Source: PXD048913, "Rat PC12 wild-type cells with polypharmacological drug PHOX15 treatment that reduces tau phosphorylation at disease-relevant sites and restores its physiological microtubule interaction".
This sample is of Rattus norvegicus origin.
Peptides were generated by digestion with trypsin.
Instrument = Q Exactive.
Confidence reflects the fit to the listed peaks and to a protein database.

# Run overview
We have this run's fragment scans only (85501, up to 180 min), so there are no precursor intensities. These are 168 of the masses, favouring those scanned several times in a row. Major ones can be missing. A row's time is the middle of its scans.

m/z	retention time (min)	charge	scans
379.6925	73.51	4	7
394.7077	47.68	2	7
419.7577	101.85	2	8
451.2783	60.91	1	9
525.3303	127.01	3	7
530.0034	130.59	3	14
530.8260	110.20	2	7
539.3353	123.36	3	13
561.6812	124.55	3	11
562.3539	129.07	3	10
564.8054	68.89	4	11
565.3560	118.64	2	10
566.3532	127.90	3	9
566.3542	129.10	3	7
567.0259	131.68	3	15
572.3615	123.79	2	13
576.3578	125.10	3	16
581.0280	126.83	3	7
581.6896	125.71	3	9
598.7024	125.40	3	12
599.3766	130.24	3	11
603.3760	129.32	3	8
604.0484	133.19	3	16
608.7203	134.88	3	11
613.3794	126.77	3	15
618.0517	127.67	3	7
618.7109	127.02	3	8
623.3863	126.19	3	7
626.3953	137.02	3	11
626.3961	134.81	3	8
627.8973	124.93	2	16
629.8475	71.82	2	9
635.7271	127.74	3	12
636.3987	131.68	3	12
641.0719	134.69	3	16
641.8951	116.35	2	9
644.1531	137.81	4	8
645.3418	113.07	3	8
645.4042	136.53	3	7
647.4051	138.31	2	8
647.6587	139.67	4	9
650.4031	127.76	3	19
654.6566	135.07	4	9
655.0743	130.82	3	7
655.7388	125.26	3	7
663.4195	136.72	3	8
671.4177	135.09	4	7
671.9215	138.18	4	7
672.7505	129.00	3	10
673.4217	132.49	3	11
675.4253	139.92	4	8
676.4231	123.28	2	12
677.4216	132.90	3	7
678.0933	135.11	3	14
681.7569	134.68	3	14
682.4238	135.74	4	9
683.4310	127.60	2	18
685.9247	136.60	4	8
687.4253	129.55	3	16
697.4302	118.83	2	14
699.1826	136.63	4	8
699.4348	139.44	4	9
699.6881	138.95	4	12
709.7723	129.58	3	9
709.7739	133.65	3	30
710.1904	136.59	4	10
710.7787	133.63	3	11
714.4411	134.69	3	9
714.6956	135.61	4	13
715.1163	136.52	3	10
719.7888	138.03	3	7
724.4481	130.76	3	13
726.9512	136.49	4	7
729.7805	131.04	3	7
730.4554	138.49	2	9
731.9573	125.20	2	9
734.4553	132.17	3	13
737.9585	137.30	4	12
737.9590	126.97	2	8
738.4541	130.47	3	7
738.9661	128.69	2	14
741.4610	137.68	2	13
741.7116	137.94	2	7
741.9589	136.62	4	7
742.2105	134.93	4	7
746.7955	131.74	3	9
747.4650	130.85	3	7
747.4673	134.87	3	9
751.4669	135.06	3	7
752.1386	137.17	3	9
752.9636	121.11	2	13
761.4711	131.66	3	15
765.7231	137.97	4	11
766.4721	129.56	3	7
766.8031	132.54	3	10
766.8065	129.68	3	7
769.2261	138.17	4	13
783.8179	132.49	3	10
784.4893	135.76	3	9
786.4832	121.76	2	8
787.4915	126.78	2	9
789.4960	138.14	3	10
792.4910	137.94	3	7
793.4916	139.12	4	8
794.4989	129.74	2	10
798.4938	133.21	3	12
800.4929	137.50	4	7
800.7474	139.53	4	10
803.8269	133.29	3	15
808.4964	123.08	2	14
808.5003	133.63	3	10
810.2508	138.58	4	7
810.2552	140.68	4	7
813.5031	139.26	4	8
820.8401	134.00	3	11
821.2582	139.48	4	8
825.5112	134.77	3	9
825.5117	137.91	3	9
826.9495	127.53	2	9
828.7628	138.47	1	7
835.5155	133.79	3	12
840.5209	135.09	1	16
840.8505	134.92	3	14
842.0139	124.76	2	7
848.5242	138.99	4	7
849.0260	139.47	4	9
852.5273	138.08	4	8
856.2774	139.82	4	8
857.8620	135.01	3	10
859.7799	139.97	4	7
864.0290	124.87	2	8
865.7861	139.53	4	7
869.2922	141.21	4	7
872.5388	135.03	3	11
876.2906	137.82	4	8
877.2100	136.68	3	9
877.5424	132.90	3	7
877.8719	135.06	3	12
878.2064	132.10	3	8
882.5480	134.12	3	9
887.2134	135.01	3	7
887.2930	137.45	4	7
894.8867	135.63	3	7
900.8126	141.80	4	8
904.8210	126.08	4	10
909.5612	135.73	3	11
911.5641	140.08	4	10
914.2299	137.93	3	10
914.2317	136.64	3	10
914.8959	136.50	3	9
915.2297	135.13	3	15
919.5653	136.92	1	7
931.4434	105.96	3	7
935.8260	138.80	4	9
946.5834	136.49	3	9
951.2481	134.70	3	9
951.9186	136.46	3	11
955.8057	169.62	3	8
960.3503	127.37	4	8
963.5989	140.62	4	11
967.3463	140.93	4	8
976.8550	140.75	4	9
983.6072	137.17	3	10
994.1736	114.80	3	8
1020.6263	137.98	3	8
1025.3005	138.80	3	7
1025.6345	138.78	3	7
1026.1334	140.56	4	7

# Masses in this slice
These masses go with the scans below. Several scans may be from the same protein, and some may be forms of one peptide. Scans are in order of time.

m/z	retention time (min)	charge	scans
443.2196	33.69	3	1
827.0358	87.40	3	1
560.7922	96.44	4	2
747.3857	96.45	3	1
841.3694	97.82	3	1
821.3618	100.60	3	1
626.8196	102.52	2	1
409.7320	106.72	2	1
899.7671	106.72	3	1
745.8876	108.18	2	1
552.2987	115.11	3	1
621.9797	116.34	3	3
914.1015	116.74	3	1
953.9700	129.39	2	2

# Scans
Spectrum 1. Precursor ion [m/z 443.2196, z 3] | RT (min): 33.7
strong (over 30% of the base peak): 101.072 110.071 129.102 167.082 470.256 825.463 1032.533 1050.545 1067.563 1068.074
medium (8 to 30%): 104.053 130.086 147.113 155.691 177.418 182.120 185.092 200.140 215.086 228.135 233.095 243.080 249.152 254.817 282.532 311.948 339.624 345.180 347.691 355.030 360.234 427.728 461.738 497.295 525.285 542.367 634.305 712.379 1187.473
Fragment matches: 147.113 y1 +K, 360.234 y3 +GR, 497.295 y4 +H, 249.152 y4^2, 712.379 y6 +SQ, 825.463 y7 +L, 470.256 y8^2 +N, 1067.563 y9 +Q, 129.102 y1-H2O, 130.086 y1-NH3, 347.691 y6-H2O^2, 461.738 y8-NH3^2, 1050.545 y9-NH3, 525.285 y9-H2O^2, 243.080 b2-H2O, 233.095 a2, 200.140 internal NL-CO, 228.135 internal NL, 104.053 imm. M, 110.071 imm. H
Top candidate: EMQNLSQHGRK
Confidence: 90%

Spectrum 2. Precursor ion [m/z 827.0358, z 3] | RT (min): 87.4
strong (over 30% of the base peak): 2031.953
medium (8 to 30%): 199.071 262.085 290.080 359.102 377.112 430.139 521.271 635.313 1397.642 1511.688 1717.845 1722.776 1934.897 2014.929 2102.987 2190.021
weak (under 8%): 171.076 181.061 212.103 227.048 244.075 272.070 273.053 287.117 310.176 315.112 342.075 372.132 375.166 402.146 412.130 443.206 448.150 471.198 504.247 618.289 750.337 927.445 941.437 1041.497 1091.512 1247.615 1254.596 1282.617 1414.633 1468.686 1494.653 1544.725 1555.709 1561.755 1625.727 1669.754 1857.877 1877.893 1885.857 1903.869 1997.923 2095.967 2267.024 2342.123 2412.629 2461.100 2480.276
Fragment matches: 310.176 y2 +YK, 521.271 y4 +PN, 635.313 y5 +N, 750.337 y6 +D, 1091.512 y9 +PMI, 1247.615 y10 +R, 1561.755 y12 +WQ, 1717.845 y14 +GV, 1934.897 y16 +GC[Carbamidomethyl], 2031.953 y17 +P, 2102.987 y18 +A, 2190.021 y19 +S, 290.080 b2 +C[Carbamidomethyl]E, 377.112 b3 +S, 448.150 b4 +A, 504.247 y4-NH3, 618.289 y5-NH3, 1544.725 y12-NH3, 2014.929 y17-NH3, 272.070 b2-H2O, 359.102 b3-H2O, 430.139 b4-H2O, 262.085 a2, 212.103 internal NP, 315.112 internal PGC[Carbamidomethyl], 372.132 internal PGC[Carbamidomethyl]G, 375.166 internal PNY, 471.198 internal PGC[Carbamidomethyl]GV
Top candidate: C[Carbamidomethyl]ESAPGC[Carbamidomethyl]GVWQRPMIDNPNYK
Confidence: 99%

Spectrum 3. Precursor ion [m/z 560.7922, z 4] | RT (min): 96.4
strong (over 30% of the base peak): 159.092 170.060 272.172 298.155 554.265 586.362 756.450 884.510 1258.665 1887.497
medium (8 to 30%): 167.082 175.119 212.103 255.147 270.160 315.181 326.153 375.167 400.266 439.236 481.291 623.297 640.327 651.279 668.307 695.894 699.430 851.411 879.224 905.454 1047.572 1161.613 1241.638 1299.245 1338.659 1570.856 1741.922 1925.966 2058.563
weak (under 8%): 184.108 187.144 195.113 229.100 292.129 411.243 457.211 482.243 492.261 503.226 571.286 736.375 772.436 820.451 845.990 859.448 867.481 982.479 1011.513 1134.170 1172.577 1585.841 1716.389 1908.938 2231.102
Fragment matches: 175.119 y1 +R, 272.172 y2 +P, 400.266 y3 +K, 699.430 y5 +IW, 756.450 y6 +G, 884.510 y7 +Q, 1047.572 y8 +Y, 1161.613 y9 +N, 1258.665 y10 +P, 1925.966 y16, 315.181 b2 +WK, 255.147 b4^2 +PP, 640.327 b5 +M, 982.479 b8 +IDN, 867.481 y7-NH3, 1241.638 y10-NH3, 1908.938 y16-NH3, 298.155 b2-NH3, 492.261 b4-NH3, 623.297 b5-NH3, 851.411 b7-NH3, 184.108 internal NP-CO, 195.113 internal PP, 212.103 internal NP, 229.100 internal PM, 292.129 internal YQ, 326.153 internal PPM, 375.167 internal PNY, 439.236 internal PPMI, 457.211 internal PMID, 503.226 internal PNYQ, 554.265 internal PPMID, 668.307 internal PPMIDN, 159.092 imm. W
Top candidate: WKPPMIDNPNYQGIWKPR
Confidence: 99%

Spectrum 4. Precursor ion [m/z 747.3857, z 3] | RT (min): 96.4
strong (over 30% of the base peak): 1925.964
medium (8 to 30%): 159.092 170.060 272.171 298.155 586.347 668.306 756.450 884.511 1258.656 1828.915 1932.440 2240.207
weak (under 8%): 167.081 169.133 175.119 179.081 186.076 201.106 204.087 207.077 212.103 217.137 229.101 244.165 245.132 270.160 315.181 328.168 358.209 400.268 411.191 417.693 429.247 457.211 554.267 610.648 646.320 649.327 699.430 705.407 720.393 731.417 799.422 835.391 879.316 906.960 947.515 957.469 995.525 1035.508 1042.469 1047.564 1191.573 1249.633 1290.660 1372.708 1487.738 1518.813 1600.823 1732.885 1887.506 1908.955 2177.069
Same neutral mass as scan 3, in a different charge state and at about the same time. Recurring here: that scan's y2, y3, y5, y6, y7, y8, y10 and y16.
Fragment matches: 175.119 y1 +R, 272.171 y2 +P, 400.268 y3 +K, 586.347 y4 +W, 699.430 y5 +I, 756.450 y6 +G, 884.511 y7 +Q, 1047.564 y8 +Y, 1258.656 y10 +PN, 1372.708 y11 +N, 1487.738 y12 +D, 1600.823 y13 +I, 1828.915 y15 +PM, 1925.964 y16 +P, 315.181 b2 +WK, 1908.955 y16-NH3, 298.155 b2-NH3, 201.106 internal PM-CO, 212.103 internal NP, 217.137 internal MI-CO, 229.101 internal PM, 245.132 internal MI, 457.211 internal PMID, 554.267 internal PPMID, 668.306 internal PPMIDN, 159.092 imm. W
Top candidate: WKPPMIDNPNYQGIWKPR
Confidence: 99%

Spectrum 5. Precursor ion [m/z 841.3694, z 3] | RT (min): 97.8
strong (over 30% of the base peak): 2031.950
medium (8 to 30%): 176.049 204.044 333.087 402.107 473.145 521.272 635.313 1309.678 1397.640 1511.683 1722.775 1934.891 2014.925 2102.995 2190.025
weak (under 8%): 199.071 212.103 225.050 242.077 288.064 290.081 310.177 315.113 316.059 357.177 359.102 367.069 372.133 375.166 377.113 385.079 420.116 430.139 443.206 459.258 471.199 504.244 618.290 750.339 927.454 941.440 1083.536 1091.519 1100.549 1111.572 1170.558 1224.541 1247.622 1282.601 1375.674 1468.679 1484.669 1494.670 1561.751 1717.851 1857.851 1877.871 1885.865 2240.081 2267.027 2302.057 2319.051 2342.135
Compared with scan 2, the neutral mass is about 43.00 Da heavier. Recurring here: that scan's y9, y10, y12, y14, y16, y17, y18 and y19. Moved by the same mass: scan 2's b2 to 333.087, b3 to 420.116.
Fragment matches: 310.177 y2 +YK, 521.272 y4 +PN, 635.313 y5 +N, 750.339 y6 +D, 1091.519 y9 +PMI, 1247.622 y10 +R, 1375.674 y11 +Q, 1561.751 y12 +W, 1717.851 y14 +GV, 1877.871 y15 +C[Carbamidomethyl], 1934.891 y16 +G, 2031.950 y17 +P, 2102.995 y18 +A, 2190.025 y19 +S, 2319.051 y20 +E, 204.044 b1 +[Carbamyl]-C[Carbamidomethyl], 333.087 b2 +E, 420.116 b3 +S, 504.244 y4-NH3, 618.290 y5-NH3, 2014.925 y17-NH3, 2302.057 y20-NH3, 402.107 b3-H2O, 473.145 b4-H2O, 176.049 a1, 212.103 internal NP, 315.113 internal PGC[Carbamidomethyl], 372.133 internal PGC[Carbamidomethyl]G, 375.166 internal PNY, 471.199 internal PGC[Carbamidomethyl]GV
Top candidate: [Carbamyl]-C[Carbamidomethyl]ESAPGC[Carbamidomethyl]GVWQRPMIDNPNYK
Confidence: 90%

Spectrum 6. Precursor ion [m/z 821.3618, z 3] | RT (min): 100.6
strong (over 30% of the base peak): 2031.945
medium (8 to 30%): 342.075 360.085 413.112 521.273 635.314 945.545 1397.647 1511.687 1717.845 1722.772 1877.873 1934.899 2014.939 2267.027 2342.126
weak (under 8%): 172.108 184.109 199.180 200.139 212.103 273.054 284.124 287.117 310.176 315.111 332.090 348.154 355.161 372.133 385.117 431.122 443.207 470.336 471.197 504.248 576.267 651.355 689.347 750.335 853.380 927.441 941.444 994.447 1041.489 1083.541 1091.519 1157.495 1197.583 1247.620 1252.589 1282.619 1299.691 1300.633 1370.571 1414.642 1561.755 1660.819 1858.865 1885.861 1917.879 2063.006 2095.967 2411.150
Relative to scan 2, this peptide measures about 17.02 Da lighter. Recurring here: scan 2's y5, y6, y9, y10, y12, y14, y16 and y17. Shifted by that mass: scan 2's b2 to 273.054, b3 to 360.085, b4 to 431.122.
Fragment matches: 310.176 y2 +YK, 521.273 y4 +PN, 635.314 y5 +N, 750.335 y6 +D, 1091.519 y9 +PMI, 1247.620 y10 +R, 1561.755 y12 +WQ, 1660.819 y13 +V, 1717.845 y14 +G, 1877.873 y15 +C[Carbamidomethyl], 1934.899 y16 +G, 2031.945 y17 +P, 273.054 b2 +C[Pyro-carbamidomethyl]E, 360.085 b3 +S, 431.122 b4 +A, 504.248 y4-NH3, 1917.879 y16-NH3, 2014.939 y17-NH3, 342.075 b3-H2O, 413.112 b4-H2O, 332.090 a3, 184.109 internal NP-CO, 212.103 internal NP, 315.111 internal PGC[Carbamidomethyl], 372.133 internal PGC[Carbamidomethyl]G
Top candidate: C[Pyro-carbamidomethyl]ESAPGC[Carbamidomethyl]GVWQRPMIDNPNYK
Confidence: 75%

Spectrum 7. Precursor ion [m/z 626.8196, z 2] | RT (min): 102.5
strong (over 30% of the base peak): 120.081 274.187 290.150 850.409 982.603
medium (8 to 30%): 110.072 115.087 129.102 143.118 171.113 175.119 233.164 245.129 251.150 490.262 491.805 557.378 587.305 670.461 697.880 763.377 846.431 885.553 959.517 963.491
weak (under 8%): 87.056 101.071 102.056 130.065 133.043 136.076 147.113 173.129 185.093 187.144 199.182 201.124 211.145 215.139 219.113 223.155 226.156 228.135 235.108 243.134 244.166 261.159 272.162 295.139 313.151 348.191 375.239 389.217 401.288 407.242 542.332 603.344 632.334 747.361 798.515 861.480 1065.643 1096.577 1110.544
Fragment matches: 175.119 y1 +R, 274.187 y2 +V, 389.217 y3 +D, 603.344 y5 +LT, 850.409 y7 +SC[Carbamidomethyl], 963.491 y8 +L, 290.150 b3 +AAF, 490.262 b5 +LS, 763.377 b7 +C[Carbamidomethyl]L, 115.087 a2, 173.129 internal LS-CO, 187.144 internal LT-CO, 201.124 internal LS, 215.139 internal LT, 219.113 internal AF, 233.164 internal FL-CO, 261.159 internal FL, 348.191 internal FLS, 120.081 imm. F, 133.043 imm. C(cam)
Top candidate: AAFLSC[Carbamidomethyl]LTDVR
Confidence: 99%

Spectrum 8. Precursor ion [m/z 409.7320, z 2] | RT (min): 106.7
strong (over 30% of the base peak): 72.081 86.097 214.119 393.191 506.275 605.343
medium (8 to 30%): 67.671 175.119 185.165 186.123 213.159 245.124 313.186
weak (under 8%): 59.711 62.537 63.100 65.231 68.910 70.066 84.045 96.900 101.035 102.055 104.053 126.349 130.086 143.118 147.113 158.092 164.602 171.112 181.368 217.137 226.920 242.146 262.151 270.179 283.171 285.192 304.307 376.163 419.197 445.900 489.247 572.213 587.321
Fragment matches: 175.119 y1 +R, 262.151 y2 +S, 393.191 y3 +M, 506.275 y4 +L, 605.343 y5 +V, 101.035 b1 +[Carbamyl]-G, 214.119 b2 +L, 313.186 b3 +V, 158.092 y1-NH3, 245.124 y2-NH3, 376.163 y3-NH3, 489.247 y4-NH3, 186.123 a2, 285.192 a3, 185.165 internal LV-CO, 213.159 internal LV, 72.081 imm. V, 86.097 imm. L/I, 104.053 imm. M
Top candidate: [Carbamyl]-GLVLMSR
Confidence: 85%

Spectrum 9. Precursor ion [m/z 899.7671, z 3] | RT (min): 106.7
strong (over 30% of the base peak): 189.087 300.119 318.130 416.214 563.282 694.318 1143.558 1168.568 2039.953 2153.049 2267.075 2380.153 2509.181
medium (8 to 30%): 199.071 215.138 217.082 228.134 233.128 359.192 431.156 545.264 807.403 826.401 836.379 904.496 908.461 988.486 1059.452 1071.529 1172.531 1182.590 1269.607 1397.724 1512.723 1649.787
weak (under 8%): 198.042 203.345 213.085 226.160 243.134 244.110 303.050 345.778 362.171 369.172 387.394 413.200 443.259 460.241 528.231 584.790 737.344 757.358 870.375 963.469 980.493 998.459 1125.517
Fragment matches: 359.192 y3 +PDK, 416.214 y4 +G, 563.282 y5 +F, 694.318 y6 +M, 807.403 y7 +I, 908.461 y8 +T, 1071.529 y9 +Y, 1168.568 y10 +P, 584.790 y10^2, 1269.607 y11 +T, 1397.724 y12 +K, 1512.723 y13 +D, 1649.787 y14 +H, 2039.953 y17 +DQF, 2153.049 y18 +L, 2267.075 y19 +N, 2380.153 y20 +L, 2509.181 y21 +E, 189.087 b2 +TS, 318.130 b3 +E, 545.264 b5 +LN, 1125.517 y19-NH3^2, 300.119 b3-H2O, 413.200 b4-H2O, 528.231 b5-NH3, 199.071 internal SE-H2O, 213.085 internal PD, 215.138 internal TI, 217.082 internal SE, 228.134 internal LN, 243.134 internal EL, 362.171 internal TPY
Top candidate: TSELNLDQFHDKTPYTIMFGPDK
Confidence: 99%

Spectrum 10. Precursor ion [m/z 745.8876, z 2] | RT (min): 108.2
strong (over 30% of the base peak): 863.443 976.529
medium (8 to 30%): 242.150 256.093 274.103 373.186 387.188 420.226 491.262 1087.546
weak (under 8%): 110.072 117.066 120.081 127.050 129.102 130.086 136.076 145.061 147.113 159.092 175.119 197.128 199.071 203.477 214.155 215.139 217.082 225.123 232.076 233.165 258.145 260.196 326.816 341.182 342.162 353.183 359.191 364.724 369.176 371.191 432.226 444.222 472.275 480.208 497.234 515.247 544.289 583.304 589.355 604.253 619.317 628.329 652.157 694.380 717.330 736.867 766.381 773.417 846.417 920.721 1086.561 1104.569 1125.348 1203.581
Fragment matches: 147.113 y1 +K, 260.196 y2 +L, 420.226 y3 +C[Carbamidomethyl], 491.262 y4 +A, 619.317 y5 +Q, 766.381 y6 +F, 863.443 y7 +P, 432.226 y7^2, 976.529 y8 +L, 1104.569 y9 +Q, 145.061 b2 +GS, 274.103 b3 +E, 387.188 b4 +L, 515.247 b5 +Q, 628.329 b6 +L, 129.102 y1-H2O, 130.086 y1-NH3, 846.417 y7-NH3, 1087.546 y9-NH3, 544.289 y9-NH3^2, 127.050 b2-H2O, 256.093 b3-H2O, 369.176 b4-H2O, 497.234 b5-H2O, 117.066 a2, 359.191 a4, 199.071 internal SE-H2O, 214.155 internal LQ-CO, 217.082 internal SE, 232.076 internal AC[Carbamidomethyl], 242.150 internal LQ, 353.183 internal ELQ-H2O, 371.191 internal ELQ, 373.186 internal PFQ, 444.222 internal PFQA, 604.253 internal PFQAC[Carbamidomethyl], 120.081 imm. F
Top candidate: GSELQLPFQAC[Carbamidomethyl]LK
Confidence: 99%

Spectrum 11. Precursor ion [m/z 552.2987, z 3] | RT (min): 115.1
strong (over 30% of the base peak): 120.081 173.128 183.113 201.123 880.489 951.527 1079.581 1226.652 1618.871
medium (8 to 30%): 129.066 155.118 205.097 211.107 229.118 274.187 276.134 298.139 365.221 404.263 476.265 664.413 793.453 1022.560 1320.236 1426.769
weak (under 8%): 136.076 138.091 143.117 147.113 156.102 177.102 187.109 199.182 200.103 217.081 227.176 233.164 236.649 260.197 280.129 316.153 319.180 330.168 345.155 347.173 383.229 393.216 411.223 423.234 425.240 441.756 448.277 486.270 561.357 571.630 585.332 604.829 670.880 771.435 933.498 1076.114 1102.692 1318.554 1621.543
Fragment matches: 147.113 y1 +K, 404.263 y3 +TR, 664.413 y5 +LF, 793.453 y6 +E, 880.489 y7 +S, 951.527 y8 +A, 476.265 y8^2, 1022.560 y9 +A, 1079.581 y10 +G, 1226.652 y11 +F, 1426.769 y13 +SI, 229.118 b2 +EV, 316.153 b3 +S, 604.829 y11-H2O^2, 211.107 b2-H2O, 298.139 b3-H2O, 411.223 b4-H2O, 201.123 a2, 129.066 internal GA, 177.102 internal FG-CO, 187.109 internal VS, 200.103 internal GAA, 205.097 internal FG, 217.081 internal SE, 276.134 internal FGA, 330.168 internal SEL, 347.173 internal FGAA, 120.081 imm. F
Top candidate: EVSIFGAASELFTRK
Confidence: 99%

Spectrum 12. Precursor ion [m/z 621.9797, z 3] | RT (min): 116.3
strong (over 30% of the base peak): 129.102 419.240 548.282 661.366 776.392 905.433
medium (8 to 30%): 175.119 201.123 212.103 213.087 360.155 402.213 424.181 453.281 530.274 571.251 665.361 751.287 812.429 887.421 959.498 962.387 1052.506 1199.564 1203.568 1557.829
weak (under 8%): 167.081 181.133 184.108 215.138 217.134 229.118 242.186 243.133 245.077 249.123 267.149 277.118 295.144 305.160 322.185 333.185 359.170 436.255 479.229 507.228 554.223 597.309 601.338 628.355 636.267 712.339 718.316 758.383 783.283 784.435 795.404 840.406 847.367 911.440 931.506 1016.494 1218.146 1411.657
Fragment matches: 175.119 y1 +R, 322.185 y2 +F, 419.240 y3 +P, 548.282 y4 +E, 661.366 y5 +L, 776.392 y6 +D, 905.433 y7 +E, 1052.506 y8 +F, 1199.564 y9 +F, 1411.657 y11 +PD, 242.186 b2 +KI, 453.281 b4 +PN, 665.361 b6 +PD, 333.185 b6^2, 812.429 b7 +F, 959.498 b8 +F, 1203.568 b10 +ED, 305.160 y2-NH3, 402.213 y3-NH3, 530.274 y4-H2O, 758.383 y6-H2O, 887.421 y7-H2O, 436.255 b4-NH3, 795.404 b7-NH3, 784.435 a7, 931.506 a8, 184.108 internal PN-CO, 201.123 internal DL-CO, 212.103 internal PN, 213.087 internal PD, 215.138 internal LE-CO, 229.118 internal DL, 243.133 internal LE, 245.077 internal ED, 249.123 internal FE-CO, 267.149 internal FF-CO, 277.118 internal FE, 295.144 internal FF, 360.155 internal PDF, 424.181 internal PNPD, 571.251 internal PNPDF, 636.267 internal PDFFE, 718.316 internal PNPDFF, 751.287 internal PDFFED
Top candidate: KIPNPDFFEDLEPFR
Confidence: 99%

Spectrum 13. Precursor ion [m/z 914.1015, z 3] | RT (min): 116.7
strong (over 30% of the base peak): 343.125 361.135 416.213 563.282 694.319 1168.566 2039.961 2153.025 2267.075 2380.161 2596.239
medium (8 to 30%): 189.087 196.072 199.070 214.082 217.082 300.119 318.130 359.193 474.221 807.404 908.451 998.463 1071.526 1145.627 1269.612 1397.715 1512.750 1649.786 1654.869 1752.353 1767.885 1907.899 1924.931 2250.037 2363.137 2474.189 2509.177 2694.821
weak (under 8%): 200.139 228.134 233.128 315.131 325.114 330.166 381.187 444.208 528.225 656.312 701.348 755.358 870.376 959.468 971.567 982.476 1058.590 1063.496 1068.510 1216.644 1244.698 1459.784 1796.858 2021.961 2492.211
Against scan 9, the neutral mass is about 43.00 Da heavier. Shared peaks include that scan's y12, y13, y14, y17, y18, y19, y20 and y21. Moved by the same mass: that scan's b3 to 361.135.
Fragment matches: 359.193 y3 +PDK, 416.213 y4 +G, 563.282 y5 +F, 694.319 y6 +M, 807.404 y7 +I, 908.451 y8 +T, 1071.526 y9 +Y, 1168.566 y10 +P, 1269.612 y11 +T, 1397.715 y12 +K, 1512.750 y13 +D, 1649.786 y14 +H, 1796.858 y15 +F, 1924.931 y16 +Q, 2039.961 y17 +D, 2153.025 y18 +L, 2267.075 y19 +N, 2380.161 y20 +L, 2509.177 y21 +E, 2596.239 y22 +S, 361.135 b3 +[Carbamyl]-TSE, 474.221 b4 +L, 701.348 b6 +NL, 1907.899 y16-NH3, 2021.961 y17-H2O, 1068.510 y18-NH3^2, 2250.037 y19-NH3, 2363.137 y20-NH3, 2492.211 y21-NH3, 214.082 b2-H2O, 343.125 b3-H2O, 189.087 internal SE-CO, 199.070 internal SE-H2O, 200.139 internal LN-CO, 217.082 internal SE, 228.134 internal LN, 330.166 internal SEL, 381.187 internal HDK, 444.208 internal SELN
Top candidate: [Carbamyl]-TSELNLDQFHDKTPYTIMFGPDK
Confidence: 80%

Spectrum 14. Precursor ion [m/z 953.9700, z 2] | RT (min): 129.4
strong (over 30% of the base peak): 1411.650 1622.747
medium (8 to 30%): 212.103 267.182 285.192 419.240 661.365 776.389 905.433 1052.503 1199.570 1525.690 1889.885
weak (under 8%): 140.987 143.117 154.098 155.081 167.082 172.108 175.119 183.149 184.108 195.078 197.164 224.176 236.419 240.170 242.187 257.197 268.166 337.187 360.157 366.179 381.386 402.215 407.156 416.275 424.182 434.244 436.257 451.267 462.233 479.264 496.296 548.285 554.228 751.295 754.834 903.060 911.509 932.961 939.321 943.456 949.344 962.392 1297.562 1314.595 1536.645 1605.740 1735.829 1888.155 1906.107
Relative to scan 12, this peptide measures about 43.01 Da heavier. The peaks in common include that scan's y3, y4, y5, y6, y7, y8, y9 and y11. Moved by the same mass: that scan's b2 to 285.192.
Fragment matches: 175.119 y1 +R, 419.240 y3 +PF, 548.285 y4 +E, 661.365 y5 +L, 776.389 y6 +D, 905.433 y7 +E, 1052.503 y8 +F, 1199.570 y9 +F, 1314.595 y10 +D, 1411.650 y11 +P, 1525.690 y12 +N, 1622.747 y13 +P, 1735.829 y14 +I, 172.108 b1 +[Carbamyl]-K, 285.192 b2 +I, 402.215 y3-NH3, 1297.562 y10-NH3, 754.834 y12-NH3^2, 267.182 b2-H2O, 268.166 b2-NH3, 479.264 b4-NH3, 257.197 a2, 184.108 internal PN-CO, 212.103 internal PN, 360.157 internal PDF, 424.182 internal PNPD, 751.295 internal PDFFED
Top candidate: [Carbamyl]-KIPNPDFFEDLEPFR
Confidence: 90%

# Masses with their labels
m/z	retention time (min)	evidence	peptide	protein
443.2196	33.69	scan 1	EMQNLSQHGRK	Scamp1
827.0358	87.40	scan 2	C[Carbamidomethyl]ESAPGC[Carbamidomethyl]GVWQRPMIDNPNYK	Canx
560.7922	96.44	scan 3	WKPPMIDNPNYQGIWKPR	Canx
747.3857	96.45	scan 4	WKPPMIDNPNYQGIWKPR	Canx
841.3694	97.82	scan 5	[Carbamyl]-C[Carbamidomethyl]ESAPGC[Carbamidomethyl]GVWQRPMIDNPNYK	Canx
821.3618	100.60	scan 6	C[Pyro-carbamidomethyl]ESAPGC[Carbamidomethyl]GVWQRPMIDNPNYK (uncertain)	Canx, if the peptide is right
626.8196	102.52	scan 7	AAFLSC[Carbamidomethyl]LTDVR	Vps51
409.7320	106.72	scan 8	[Carbamyl]-GLVLMSR	Canx
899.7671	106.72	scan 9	TSELNLDQFHDKTPYTIMFGPDK	Canx
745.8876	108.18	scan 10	GSELQLPFQAC[Carbamidomethyl]LK	Prpf8
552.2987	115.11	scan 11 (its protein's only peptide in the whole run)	EVSIFGAASELFTRK	Hmgcl (rests on one peptide)
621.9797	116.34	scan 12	KIPNPDFFEDLEPFR	Canx
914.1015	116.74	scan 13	[Carbamyl]-TSELNLDQFHDKTPYTIMFGPDK (uncertain)	Canx, if the peptide is right
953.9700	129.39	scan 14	[Carbamyl]-KIPNPDFFEDLEPFR	Canx

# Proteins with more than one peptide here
- Scans 2, 3, 4, 5, 8, 9, 12 and 14: 5 peptides of Calnexin (Canx, P35565). These scans cover residues 120-126, 172-194, 361-381 and 384-416 of its 591 residues. Scans 6 and 13 may belong here too.